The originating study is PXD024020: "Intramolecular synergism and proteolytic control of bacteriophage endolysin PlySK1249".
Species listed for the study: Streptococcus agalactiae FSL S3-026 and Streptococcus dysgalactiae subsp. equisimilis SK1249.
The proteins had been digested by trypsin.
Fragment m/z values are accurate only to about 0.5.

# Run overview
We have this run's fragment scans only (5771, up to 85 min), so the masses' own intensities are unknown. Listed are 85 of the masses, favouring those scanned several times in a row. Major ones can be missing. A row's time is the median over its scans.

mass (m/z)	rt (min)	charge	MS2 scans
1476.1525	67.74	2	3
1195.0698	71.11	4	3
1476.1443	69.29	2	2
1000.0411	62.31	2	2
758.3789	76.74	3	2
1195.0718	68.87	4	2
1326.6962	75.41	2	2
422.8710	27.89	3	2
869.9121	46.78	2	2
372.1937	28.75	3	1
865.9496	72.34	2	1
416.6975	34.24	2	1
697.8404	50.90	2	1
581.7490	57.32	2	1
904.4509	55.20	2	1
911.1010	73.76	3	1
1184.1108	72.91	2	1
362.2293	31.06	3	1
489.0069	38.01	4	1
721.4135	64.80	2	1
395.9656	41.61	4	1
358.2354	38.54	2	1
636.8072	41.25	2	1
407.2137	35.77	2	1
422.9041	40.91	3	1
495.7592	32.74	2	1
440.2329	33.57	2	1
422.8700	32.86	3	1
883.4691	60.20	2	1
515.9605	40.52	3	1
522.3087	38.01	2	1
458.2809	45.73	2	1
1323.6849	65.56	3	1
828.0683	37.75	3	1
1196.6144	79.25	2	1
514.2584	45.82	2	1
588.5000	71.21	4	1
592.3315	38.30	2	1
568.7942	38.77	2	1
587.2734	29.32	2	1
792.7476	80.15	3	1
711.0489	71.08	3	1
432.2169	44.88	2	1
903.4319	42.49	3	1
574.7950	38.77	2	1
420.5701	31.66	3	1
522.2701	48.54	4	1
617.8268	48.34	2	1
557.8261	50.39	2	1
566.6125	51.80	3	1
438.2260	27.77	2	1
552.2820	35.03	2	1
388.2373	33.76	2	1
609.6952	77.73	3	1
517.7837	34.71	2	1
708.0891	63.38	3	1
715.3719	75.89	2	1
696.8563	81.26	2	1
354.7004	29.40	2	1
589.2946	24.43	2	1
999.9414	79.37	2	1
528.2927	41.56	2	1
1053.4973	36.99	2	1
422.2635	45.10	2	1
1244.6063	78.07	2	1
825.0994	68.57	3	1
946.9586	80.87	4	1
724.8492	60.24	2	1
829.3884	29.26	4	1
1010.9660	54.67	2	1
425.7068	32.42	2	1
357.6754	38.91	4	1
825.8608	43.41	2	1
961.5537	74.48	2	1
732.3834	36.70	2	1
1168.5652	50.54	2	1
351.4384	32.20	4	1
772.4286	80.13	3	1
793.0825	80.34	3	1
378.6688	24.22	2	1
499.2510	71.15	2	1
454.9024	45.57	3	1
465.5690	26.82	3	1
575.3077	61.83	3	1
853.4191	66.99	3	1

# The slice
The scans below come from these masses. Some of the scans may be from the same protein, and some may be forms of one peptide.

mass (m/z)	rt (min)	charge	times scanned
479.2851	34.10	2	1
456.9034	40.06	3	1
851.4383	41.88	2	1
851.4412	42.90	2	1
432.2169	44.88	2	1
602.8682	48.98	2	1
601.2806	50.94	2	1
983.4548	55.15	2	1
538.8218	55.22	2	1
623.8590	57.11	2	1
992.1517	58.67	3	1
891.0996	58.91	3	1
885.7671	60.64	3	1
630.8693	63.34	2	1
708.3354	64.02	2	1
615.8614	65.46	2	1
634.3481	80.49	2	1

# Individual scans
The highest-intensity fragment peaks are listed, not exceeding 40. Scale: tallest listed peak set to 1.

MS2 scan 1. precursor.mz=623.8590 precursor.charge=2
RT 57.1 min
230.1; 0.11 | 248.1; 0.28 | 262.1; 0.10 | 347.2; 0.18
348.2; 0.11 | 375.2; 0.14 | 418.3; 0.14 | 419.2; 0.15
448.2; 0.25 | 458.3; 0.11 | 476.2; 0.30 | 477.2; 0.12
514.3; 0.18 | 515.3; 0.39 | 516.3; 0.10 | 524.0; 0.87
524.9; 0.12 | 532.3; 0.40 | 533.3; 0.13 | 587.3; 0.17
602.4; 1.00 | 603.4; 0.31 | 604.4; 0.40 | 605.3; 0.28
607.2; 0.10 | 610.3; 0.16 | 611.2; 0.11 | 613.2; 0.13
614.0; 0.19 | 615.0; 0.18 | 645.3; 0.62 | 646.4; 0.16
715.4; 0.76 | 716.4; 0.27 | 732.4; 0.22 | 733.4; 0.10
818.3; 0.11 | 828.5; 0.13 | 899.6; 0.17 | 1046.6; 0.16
Best hit: TVM(ox)AILSPLTGK
ID confidence: confident, 99%
From: Biotinyl-lipoyl attachment domain protein, GcvH-like (gcvH, A0A075N577)
Ion assignments: 418.3 y4, 515.3 y5, 602.4 y6, 715.4 y7, 828.5 y8, 899.6 y9, 1046.6 y10, 524.0 y10^2, 348.2 b3, 419.2 b4, 532.3 b5, 645.3 b6, 732.4 b7, 514.3 b5-H2O, 516.3 y5 isotope, 533.3 b5 isotope, 603.4 y6 isotope, 646.4 b6 isotope, 716.4 y7 isotope, 733.4 b7 isotope

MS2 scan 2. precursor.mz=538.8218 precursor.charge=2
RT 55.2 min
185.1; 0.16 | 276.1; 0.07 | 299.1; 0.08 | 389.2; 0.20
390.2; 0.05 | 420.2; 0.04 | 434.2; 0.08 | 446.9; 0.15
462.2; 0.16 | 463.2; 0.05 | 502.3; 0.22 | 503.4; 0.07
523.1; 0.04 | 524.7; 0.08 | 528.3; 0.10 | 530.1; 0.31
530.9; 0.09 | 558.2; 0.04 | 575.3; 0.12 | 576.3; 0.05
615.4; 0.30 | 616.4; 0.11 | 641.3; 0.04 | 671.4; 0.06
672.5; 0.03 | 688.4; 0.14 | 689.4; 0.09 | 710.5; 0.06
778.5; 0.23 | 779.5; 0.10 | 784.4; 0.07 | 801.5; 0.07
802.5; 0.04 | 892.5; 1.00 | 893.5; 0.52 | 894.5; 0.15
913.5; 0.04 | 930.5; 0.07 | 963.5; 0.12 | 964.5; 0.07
Best hit: IANYLLIEK
ID confidence: confident, 99%
From: Biotinyl-lipoyl attachment domain protein, GcvH-like (gcvH, A0A075N577)
Ion assignments: 276.1 y2, 389.2 y3, 502.3 y4, 615.4 y5, 778.5 y6, 892.5 y7, 446.9 y7^2, 963.5 y8, 185.1 b2, 299.1 b3, 462.2 b4, 575.3 b5, 688.4 b6, 801.5 b7, 930.5 b8, 558.2 b5-NH3, 671.4 b6-NH3, 784.4 b7-NH3, 913.5 b8-NH3, 434.2 a4, 530.1 precursor-H2O^2, 390.2 y3 isotope, 463.2 b4 isotope, 503.4 y4 isotope, 576.3 b5 isotope, 616.4 y5 isotope, 672.5 b6-NH3 isotope, 779.5 y6 isotope, 802.5 b7 isotope, 893.5 y7 isotope, 964.5 y8 isotope

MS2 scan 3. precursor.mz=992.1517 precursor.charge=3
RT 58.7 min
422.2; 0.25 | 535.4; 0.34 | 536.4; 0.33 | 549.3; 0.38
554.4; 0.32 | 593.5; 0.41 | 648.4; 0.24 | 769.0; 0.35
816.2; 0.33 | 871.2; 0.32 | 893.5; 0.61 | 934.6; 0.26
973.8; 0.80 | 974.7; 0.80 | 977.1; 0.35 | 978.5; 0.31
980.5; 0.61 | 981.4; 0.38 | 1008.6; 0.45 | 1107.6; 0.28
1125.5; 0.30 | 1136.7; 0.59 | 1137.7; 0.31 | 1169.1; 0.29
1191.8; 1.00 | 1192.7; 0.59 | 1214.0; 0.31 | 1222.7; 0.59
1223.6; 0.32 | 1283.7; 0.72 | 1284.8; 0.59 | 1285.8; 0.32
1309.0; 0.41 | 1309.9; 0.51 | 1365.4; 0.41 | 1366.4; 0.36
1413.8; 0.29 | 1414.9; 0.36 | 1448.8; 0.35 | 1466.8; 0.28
Best hit: YRNDLEMTITSNAGSVDVDGKDYAIVK
ID confidence: fairly confident, 90%
From: Lipoprotein (NCTC8184_00521, A0A0H1EFF3)
Ion assignments: 593.5 y5, 893.5 y8, 1008.6 y9, 1107.6 y10, 554.4 y10^2, 1222.7 y11, 769.0 y15^2, 1214.0 y23^2, 549.3 b4, 1136.7 b9, 934.6 b17^2, 1191.8 b22^2, 1309.0 b24^2, 1365.4 b25^2, 1414.9 b26^2, 1137.7 b9 isotope, 1223.6 y11 isotope

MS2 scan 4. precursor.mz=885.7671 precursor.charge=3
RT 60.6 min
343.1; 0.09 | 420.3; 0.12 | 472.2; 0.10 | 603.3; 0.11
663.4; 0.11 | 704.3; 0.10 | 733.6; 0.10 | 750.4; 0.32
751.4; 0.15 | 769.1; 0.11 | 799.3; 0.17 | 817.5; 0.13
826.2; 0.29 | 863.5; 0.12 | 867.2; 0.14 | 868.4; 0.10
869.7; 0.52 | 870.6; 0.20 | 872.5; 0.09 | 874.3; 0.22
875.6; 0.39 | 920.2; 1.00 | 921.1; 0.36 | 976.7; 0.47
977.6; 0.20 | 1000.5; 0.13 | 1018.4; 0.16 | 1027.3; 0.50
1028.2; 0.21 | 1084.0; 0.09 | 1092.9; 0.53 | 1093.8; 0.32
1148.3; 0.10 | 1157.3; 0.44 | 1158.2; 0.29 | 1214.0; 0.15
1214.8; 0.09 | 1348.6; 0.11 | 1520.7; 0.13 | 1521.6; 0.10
Best hit: NDLEMTITSNAGSVDVDGKDYAIVK
ID confidence: fairly confident, 90%
From: Lipoprotein (NCTC8184_00521, A0A0H1EFF3)
Ion assignments: 733.6 y14^2, 769.1 y15^2, 826.2 y16^2, 869.7 y17^2, 920.2 y18^2, 976.7 y19^2, 1027.3 y20^2, 1092.9 y21^2, 1157.3 y22^2, 1214.0 y23^2, 343.1 b3, 472.2 b4, 603.3 b5, 704.3 b6, 875.6 y8-H2O, 799.3 b7-H2O

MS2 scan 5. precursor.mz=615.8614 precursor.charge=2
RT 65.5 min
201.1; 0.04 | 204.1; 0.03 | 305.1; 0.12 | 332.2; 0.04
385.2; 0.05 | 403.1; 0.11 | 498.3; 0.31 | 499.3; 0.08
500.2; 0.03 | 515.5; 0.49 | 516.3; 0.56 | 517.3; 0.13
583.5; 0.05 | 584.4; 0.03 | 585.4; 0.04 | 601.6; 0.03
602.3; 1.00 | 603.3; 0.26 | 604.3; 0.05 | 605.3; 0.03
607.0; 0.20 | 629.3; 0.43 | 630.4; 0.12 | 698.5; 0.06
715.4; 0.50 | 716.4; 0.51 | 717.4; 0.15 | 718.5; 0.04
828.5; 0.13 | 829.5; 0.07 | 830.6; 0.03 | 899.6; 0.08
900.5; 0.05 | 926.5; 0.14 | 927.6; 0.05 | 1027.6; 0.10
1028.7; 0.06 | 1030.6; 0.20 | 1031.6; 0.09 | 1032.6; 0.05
Compared with scan 1, this peptide measures about 16.00 Da lighter. Recurring here: scan 1's y5, y6, y7, y8 and y9. Shifted by that mass: that scan's b3 to 332.2, b4 to 403.1, b5 to 516.3, b6 to 629.3, b7 to 716.4.
Best hit: TVMAILSPLTGK
ID confidence: confident, 99%
From: Biotinyl-lipoyl attachment domain protein, GcvH-like (gcvH, A0A075N577)
Ion assignments: 204.1 y2, 305.1 y3, 515.5 y5, 602.3 y6, 715.4 y7, 828.5 y8, 899.6 y9, 1030.6 y10, 201.1 b2, 332.2 b3, 403.1 b4, 516.3 b5, 629.3 b6, 716.4 b7, 926.5 b9, 1027.6 b10, 585.4 y6-NH3, 385.2 b4-H2O, 498.3 b5-H2O, 607.0 precursor-H2O^2, 499.3 b5-H2O isotope, 517.3 b5 isotope, 603.3 y6 isotope, 630.4 b6 isotope, 717.4 b7 isotope, 829.5 y8 isotope, 900.5 y9 isotope, 927.6 b9 isotope, 1028.7 b10 isotope, 1031.6 y10 isotope

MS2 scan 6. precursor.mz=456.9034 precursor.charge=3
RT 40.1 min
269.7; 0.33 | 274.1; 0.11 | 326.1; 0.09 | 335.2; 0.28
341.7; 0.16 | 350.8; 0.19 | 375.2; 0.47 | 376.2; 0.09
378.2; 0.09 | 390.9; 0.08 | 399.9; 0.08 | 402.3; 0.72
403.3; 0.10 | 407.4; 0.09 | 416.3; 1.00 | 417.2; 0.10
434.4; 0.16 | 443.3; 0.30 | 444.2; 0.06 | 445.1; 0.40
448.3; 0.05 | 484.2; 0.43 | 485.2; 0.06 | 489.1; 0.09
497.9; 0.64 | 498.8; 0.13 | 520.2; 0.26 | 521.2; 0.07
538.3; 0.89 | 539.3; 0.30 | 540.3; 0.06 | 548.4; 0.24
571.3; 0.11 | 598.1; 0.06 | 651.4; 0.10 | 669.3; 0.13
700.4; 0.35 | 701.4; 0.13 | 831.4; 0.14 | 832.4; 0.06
Best hit: KGQGISEMYTVR
ID confidence: confident, 99%
From: Large ribosomal subunit protein bL19 (rplS, Q8E6H6)
Ion assignments: 274.1 y2, 375.2 y3, 538.3 y4, 269.7 y4^2, 669.3 y5, 335.2 y5^2, 399.9 y6^2, 443.3 y7^2, 484.2 b5, 571.3 b6, 700.4 b7, 350.8 b7^2, 831.4 b8, 416.3 b8^2, 497.9 b9^2, 548.4 b10^2, 598.1 b11^2, 520.2 y4-H2O, 651.4 y5-H2O, 390.9 y6-H2O^2, 434.4 y7-H2O^2, 341.7 b7-H2O^2, 376.2 y3 isotope, 485.2 b5 isotope, 539.3 y4 isotope, 701.4 b7 isotope, 832.4 b8 isotope

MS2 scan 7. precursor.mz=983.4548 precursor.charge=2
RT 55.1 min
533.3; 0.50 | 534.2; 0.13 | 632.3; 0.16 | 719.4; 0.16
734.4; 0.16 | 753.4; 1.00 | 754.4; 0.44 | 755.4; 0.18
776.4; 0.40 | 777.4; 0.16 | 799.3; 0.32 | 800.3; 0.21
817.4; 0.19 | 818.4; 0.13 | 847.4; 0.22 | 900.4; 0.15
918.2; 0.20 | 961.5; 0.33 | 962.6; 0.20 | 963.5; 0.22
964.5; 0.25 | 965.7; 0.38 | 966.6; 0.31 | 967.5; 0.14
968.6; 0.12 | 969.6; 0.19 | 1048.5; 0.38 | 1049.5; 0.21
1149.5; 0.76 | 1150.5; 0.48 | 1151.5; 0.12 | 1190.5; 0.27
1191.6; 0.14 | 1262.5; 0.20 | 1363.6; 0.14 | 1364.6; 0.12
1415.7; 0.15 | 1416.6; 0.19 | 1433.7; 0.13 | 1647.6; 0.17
Best hit: NDLEMTITSNAGSVDVDGK
ID confidence: confident, 99%
From: Lipoprotein (NCTC8184_00521, A0A0H1EFF3)
Ion assignments: 533.3 y5, 632.3 y6, 719.4 y7, 776.4 y8, 847.4 y9, 961.5 y10, 1048.5 y11, 1149.5 y12, 1262.5 y13, 1363.6 y14, 817.4 b7, 1190.5 b11, 1433.7 b14, 1647.6 b16, 799.3 b7-H2O, 900.4 b8-H2O, 1415.7 b14-H2O, 1416.6 b14-NH3, 534.2 y5 isotope, 777.4 y8 isotope, 818.4 b7 isotope, 962.6 y10 isotope, 1049.5 y11 isotope, 1150.5 y12 isotope, 1191.6 b11 isotope, 1364.6 y14 isotope

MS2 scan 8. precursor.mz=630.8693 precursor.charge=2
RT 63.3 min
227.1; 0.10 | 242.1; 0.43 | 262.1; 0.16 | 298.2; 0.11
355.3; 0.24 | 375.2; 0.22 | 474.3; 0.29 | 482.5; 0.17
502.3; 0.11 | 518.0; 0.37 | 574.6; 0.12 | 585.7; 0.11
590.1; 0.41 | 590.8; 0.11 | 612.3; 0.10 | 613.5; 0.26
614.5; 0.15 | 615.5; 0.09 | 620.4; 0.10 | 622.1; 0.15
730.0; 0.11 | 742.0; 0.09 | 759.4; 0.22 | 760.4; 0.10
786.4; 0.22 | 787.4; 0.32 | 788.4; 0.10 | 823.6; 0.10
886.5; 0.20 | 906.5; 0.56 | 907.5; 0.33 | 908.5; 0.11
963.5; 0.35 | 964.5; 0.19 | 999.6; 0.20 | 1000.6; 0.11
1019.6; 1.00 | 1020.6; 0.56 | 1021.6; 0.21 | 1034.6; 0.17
Best hit: IQIFEGVVISR
ID confidence: confident, 99%
From: Large ribosomal subunit protein bL19 (rplS, Q8E6H6)
Ion assignments: 262.1 y2, 375.2 y3, 474.3 y4, 759.4 y7, 906.5 y8, 1019.6 y9, 574.6 y10^2, 242.1 b2, 355.3 b3, 502.3 b4, 787.4 b7, 886.5 b8, 999.6 b9, 613.5 y6-NH3 or b5-H2O, 622.1 precursor-H2O^2, 760.4 y7 isotope, 788.4 b7 isotope, 907.5 y8 isotope, 1000.6 b9 isotope, 1020.6 y9 isotope

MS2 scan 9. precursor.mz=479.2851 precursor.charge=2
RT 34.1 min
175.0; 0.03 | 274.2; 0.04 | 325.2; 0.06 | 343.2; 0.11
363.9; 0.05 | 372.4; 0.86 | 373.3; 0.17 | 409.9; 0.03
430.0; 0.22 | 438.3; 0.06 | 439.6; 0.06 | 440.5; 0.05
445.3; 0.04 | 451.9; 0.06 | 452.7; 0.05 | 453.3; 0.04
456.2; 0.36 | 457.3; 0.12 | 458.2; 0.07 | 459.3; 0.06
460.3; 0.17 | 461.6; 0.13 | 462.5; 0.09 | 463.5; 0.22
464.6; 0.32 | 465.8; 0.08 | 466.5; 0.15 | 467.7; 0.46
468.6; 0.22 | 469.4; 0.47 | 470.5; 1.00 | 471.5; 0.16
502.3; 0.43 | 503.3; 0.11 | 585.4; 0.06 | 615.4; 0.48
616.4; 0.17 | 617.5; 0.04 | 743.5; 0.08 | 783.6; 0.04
Best hit: VDKIEVVR
ID confidence: fairly confident, 90%
From: Large ribosomal subunit protein bL19 (rplS, Q8E6H6)
Ion assignments: 175.0 y1, 274.2 y2, 373.3 y3, 502.3 y4, 615.4 y5, 743.5 y6, 372.4 y6^2, 430.0 y7^2, 343.2 b3, 456.2 b4, 585.4 b5, 783.6 b7, 325.2 b3-H2O, 438.3 b4-H2O, 470.5 precursor-H2O^2, 457.3 b4 isotope, 503.3 y4 isotope, 616.4 y5 isotope

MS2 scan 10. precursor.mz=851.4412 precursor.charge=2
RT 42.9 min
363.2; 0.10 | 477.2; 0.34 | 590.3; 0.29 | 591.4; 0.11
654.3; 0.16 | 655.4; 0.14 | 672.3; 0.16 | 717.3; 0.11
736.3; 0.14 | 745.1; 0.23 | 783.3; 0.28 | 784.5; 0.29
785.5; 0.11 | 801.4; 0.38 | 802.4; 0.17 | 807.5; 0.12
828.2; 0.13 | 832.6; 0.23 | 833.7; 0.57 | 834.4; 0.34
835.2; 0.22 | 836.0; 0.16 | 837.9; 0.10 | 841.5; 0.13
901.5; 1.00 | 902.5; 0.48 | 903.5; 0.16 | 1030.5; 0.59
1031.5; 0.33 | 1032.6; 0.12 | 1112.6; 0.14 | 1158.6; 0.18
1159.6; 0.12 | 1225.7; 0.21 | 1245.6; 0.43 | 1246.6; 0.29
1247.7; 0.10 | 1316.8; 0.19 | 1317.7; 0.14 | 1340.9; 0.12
Best hit: VNTAASQEPTLLNSEK
ID confidence: confident, 99%
From: Biotinyl-lipoyl attachment domain protein, GcvH-like (gcvH, A0A075N577)
Ion assignments: 363.2 y3, 477.2 y4, 590.3 y5, 901.5 y8, 1030.5 y9, 1158.6 y10, 1245.6 y11, 1316.8 y12, 745.1 y14^2, 672.3 b7, 801.4 b8, 1112.6 b11, 1225.7 b12, 654.3 b7-H2O, 783.3 b8-H2O, 591.4 y5 isotope, 802.4 b8 isotope, 902.5 y8 isotope, 1031.5 y9 isotope, 1159.6 y10 isotope, 1246.6 y11 isotope, 1317.7 y12 isotope

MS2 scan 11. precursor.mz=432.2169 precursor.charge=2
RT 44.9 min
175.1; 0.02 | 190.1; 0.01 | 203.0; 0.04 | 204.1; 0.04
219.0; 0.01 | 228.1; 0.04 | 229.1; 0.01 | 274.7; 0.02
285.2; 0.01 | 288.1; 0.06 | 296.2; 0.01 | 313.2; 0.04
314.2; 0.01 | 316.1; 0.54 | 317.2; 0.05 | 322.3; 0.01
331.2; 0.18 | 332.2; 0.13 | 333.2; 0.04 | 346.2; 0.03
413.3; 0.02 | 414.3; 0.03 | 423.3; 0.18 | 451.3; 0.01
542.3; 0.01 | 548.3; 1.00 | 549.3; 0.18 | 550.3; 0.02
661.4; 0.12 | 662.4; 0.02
Best hit: SDIPEFR
ID confidence: confident, 99%
From: Large ribosomal subunit protein bL19 (rplS, Q8E6H6)
Ion assignments: 322.3 y2, 451.3 y3, 548.3 y4, 274.7 y4^2, 661.4 y5, 331.2 y5^2, 203.0 b2, 316.1 b3, 413.3 b4, 288.1 a3, 423.3 precursor-H2O^2, 549.3 y4 isotope, 662.4 y5 isotope

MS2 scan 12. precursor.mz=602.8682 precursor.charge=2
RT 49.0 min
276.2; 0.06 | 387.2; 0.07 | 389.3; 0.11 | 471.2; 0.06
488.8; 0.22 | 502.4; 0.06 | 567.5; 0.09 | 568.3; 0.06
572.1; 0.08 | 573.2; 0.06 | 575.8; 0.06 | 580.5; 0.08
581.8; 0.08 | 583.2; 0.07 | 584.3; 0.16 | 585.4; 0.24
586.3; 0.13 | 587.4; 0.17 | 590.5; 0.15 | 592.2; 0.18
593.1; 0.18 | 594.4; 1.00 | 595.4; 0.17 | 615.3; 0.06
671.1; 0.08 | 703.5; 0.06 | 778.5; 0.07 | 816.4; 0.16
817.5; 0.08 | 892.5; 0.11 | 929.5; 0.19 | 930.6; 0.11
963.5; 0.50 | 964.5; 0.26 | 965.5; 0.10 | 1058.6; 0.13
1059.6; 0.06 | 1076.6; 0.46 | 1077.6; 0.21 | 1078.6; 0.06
Relative to scan 2, the neutral mass is about 128.09 Da heavier. Recurring here: scan 2's y2, y3, y4, y5, y6, y7 and y8. Moved by the same mass: scan 2's b5 to 703.5 (b6 here), b6 to 816.4 (b7 here), b7 to 929.5 (b8 here), b8 to 1058.6 (b9 here).
Best hit: KIANYLLIEK
ID confidence: confident, 99%
From: Biotinyl-lipoyl attachment domain protein, GcvH-like (gcvH, A0A075N577)
Ion assignments: 276.2 y2, 389.3 y3, 502.4 y4, 615.3 y5, 778.5 y6, 892.5 y7, 963.5 y8, 1076.6 y9, 703.5 b6, 816.4 b7, 929.5 b8, 1058.6 b9, 817.5 b7 isotope, 930.6 b8 isotope, 964.5 y8 isotope, 1077.6 y9 isotope

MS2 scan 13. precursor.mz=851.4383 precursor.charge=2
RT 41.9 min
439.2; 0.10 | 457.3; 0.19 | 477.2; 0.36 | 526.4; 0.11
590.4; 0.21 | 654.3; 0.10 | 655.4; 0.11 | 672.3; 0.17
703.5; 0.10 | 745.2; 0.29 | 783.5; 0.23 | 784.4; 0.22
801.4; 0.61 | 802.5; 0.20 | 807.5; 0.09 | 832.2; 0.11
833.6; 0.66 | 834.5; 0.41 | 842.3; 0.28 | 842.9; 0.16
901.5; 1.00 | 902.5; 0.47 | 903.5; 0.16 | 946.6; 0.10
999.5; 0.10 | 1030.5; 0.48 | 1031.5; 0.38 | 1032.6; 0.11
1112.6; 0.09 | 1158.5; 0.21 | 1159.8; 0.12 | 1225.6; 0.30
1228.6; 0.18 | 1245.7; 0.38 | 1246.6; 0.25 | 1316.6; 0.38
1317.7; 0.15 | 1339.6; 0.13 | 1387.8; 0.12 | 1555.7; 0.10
Same precursor as scan 10. The peaks in common include that scan's y4, y5, y8, y9, y10, y11, y12 and y14^2.
Best hit: VNTAASQEPTLLNSEK
ID confidence: confident, 99%
From: Biotinyl-lipoyl attachment domain protein, GcvH-like (gcvH, A0A075N577)
Ion assignments: 477.2 y4, 590.4 y5, 703.5 y6, 901.5 y8, 1030.5 y9, 1158.5 y10, 1245.7 y11, 1316.6 y12, 1387.8 y13, 745.2 y14^2, 457.3 b5, 672.3 b7, 801.4 b8, 999.5 b10, 1112.6 b11, 1225.6 b12, 1339.6 b13, 1555.7 b15, 1228.6 y11-NH3, 439.2 b5-H2O, 526.4 b6-H2O, 654.3 b7-H2O, 655.4 b7-NH3, 783.5 b8-H2O, 842.3 precursor-H2O^2, 802.5 b8 isotope, 902.5 y8 isotope, 1031.5 y9 isotope, 1246.6 y11 isotope, 1317.7 y12 isotope

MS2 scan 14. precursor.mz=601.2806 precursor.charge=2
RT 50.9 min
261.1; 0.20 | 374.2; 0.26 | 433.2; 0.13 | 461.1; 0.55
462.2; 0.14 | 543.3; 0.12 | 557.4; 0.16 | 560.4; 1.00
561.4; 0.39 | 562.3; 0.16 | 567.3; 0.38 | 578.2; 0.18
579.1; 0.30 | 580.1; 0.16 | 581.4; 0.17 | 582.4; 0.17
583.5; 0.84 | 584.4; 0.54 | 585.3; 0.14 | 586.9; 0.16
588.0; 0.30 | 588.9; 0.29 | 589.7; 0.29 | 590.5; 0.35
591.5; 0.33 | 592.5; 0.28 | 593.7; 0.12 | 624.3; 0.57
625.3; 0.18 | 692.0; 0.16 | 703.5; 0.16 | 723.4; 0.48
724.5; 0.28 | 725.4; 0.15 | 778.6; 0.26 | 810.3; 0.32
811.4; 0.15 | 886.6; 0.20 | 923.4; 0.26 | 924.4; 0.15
Best hit: EGEYYWINK
ID confidence: confident, 99%
From: Lipoprotein (NCTC8184_00521, A0A0H1EFF3)
Ion assignments: 261.1 y2, 374.2 y3, 560.4 y4, 723.4 y5, 886.6 y6, 543.3 y4-NH3, 624.3 b5-H2O, 923.4 b7-H2O, 561.4 y4 isotope, 625.3 b5-H2O isotope, 724.5 y5 isotope, 924.4 b7-H2O isotope

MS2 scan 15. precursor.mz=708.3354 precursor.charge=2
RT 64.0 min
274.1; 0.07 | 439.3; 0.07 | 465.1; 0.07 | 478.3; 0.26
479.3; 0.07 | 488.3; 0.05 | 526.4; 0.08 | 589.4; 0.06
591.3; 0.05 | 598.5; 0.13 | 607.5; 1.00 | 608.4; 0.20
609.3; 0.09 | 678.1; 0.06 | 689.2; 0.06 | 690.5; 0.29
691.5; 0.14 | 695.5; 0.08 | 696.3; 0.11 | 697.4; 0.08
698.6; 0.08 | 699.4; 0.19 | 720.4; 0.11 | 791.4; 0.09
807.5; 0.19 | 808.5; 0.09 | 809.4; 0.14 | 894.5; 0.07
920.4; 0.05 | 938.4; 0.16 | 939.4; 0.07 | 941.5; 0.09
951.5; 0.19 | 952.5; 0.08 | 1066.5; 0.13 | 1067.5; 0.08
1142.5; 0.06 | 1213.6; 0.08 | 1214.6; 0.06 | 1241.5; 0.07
Best hit: AMFDGSSIEGFVR
ID confidence: confident, 99%
From: Glutamine synthetase (WA45_02180, A0AAW3HT35)
Ion assignments: 274.1 y2, 478.3 y4, 720.4 y6, 807.5 y7, 894.5 y8, 951.5 y9, 1066.5 y10, 465.1 b4, 609.3 b6, 696.3 b7, 809.4 b8, 938.4 b9, 1142.5 b11, 1241.5 b12, 589.4 y5-H2O, 598.5 y11-H2O^2, 591.3 b6-H2O, 791.4 b8-H2O, 920.4 b9-H2O, 607.5 y5 or y11^2, 699.4 precursor-H2O^2, 479.3 y4 isotope, 808.5 y7 isotope, 939.4 b9 isotope, 952.5 y9 isotope, 1067.5 y10 isotope

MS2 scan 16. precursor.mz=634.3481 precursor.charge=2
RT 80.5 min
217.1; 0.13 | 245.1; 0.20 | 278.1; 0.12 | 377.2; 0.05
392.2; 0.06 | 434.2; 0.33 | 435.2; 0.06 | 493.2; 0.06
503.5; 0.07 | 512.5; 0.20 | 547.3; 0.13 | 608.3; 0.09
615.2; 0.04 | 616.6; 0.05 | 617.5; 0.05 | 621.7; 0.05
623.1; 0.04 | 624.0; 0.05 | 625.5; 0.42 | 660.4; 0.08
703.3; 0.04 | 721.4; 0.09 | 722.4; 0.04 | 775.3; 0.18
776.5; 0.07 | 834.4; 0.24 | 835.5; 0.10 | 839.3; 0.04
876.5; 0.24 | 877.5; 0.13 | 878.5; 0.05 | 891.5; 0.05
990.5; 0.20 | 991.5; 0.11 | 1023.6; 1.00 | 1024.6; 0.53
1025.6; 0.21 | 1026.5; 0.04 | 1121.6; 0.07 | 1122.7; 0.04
Best hit: LMFTDILGVMK
ID confidence: confident, 99%
From: Glutamine synthetase (WA45_02180, A0AAW3HT35)
Ion assignments: 278.1 y2, 377.2 y3, 434.2 y4, 547.3 y5, 660.4 y6, 775.3 y7, 876.5 y8, 1023.6 y9, 512.5 y9^2, 245.1 b2, 392.2 b3, 493.2 b4, 608.3 b5, 721.4 b6, 834.4 b7, 891.5 b8, 990.5 b9, 1121.6 b10, 703.3 b6-H2O, 217.1 a2, 625.5 precursor-H2O^2, 435.2 y4 isotope, 722.4 b6 isotope, 776.5 y7 isotope, 835.5 b7 isotope, 877.5 y8 isotope, 991.5 b9 isotope, 1024.6 y9 isotope, 1122.7 b10 isotope

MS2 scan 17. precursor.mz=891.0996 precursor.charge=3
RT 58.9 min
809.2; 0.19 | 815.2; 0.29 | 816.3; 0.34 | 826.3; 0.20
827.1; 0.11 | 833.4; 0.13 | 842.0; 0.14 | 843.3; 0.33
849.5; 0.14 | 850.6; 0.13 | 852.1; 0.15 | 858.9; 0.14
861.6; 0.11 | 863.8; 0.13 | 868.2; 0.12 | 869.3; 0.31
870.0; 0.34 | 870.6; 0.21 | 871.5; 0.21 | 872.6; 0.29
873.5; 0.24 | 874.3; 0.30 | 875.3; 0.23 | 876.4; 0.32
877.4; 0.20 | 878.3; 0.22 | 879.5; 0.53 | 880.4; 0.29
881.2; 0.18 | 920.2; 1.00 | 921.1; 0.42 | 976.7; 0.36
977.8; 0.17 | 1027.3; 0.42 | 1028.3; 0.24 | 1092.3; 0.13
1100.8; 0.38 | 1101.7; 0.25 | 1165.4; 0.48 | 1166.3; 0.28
Against scan 4, this peptide measures about 16.00 Da heavier. Shared peaks include that scan's y16^2, y17^2, y18^2, y19^2 and y20^2. Shifted by that mass, divided by the ion's charge: that scan's y21^2 to 1100.8, y22^2 to 1165.4.
Best hit: NDLEM(ox)TITSNAGSVDVDGKDYAIVK
ID confidence: fairly confident, 90%
From: Lipoprotein (NCTC8184_00521, A0A0H1EFF3)
Ion assignments: 826.3 y16^2, 869.3 y17^2, 920.2 y18^2, 976.7 y19^2, 1027.3 y20^2, 1100.8 y21^2, 1165.4 y22^2, 833.4 b7

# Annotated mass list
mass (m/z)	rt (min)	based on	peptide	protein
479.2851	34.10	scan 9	VDKIEVVR	rplS
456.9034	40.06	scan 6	KGQGISEMYTVR	rplS
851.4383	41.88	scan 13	VNTAASQEPTLLNSEK	gcvH
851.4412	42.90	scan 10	VNTAASQEPTLLNSEK	gcvH
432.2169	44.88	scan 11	SDIPEFR	rplS
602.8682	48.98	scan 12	KIANYLLIEK	gcvH
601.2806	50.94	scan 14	EGEYYWINK	Lipoprotein (A0A0H1EFF3)
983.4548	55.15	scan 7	NDLEMTITSNAGSVDVDGK	Lipoprotein (A0A0H1EFF3)
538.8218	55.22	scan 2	IANYLLIEK	gcvH
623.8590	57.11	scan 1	TVM(ox)AILSPLTGK	gcvH
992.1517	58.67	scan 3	YRNDLEMTITSNAGSVDVDGKDYAIVK	Lipoprotein (A0A0H1EFF3)
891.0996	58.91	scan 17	NDLEM(ox)TITSNAGSVDVDGKDYAIVK	Lipoprotein (A0A0H1EFF3)
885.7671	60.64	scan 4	NDLEMTITSNAGSVDVDGKDYAIVK	Lipoprotein (A0A0H1EFF3)
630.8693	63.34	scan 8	IQIFEGVVISR	rplS
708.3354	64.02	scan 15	AMFDGSSIEGFVR	Glutamine synthetase (A0AAW3HT35)
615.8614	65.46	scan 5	TVMAILSPLTGK	gcvH
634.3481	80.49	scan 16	LMFTDILGVMK	Glutamine synthetase (A0AAW3HT35)

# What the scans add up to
- Scans 1, 2, 5, 10, 12 and 13: 4 peptides of Biotinyl-lipoyl attachment domain protein, GcvH-like (gcvH, A0A075N577). These scans cover residues 3-12, 57-68 and 72-87 of its 110 residues.
- Scans 3, 4, 7, 14 and 17: 4 peptides of Lipoprotein (NCTC8184_00521, A0A0H1EFF3). These scans cover residues 27-62 of its 122 residues.
- Scans 6, 8, 9 and 11: 4 peptides of Large ribosomal subunit protein bL19 (rplS, Q8E6H6). These scans cover residues 15-21, 40-62 and 81-88 of its 115 residues.
- Scans 15 and 16: 2 peptides of Glutamine synthetase (WA45_02180, A0AAW3HT35). These scans cover residues 22-32 and 51-63 of its 448 residues.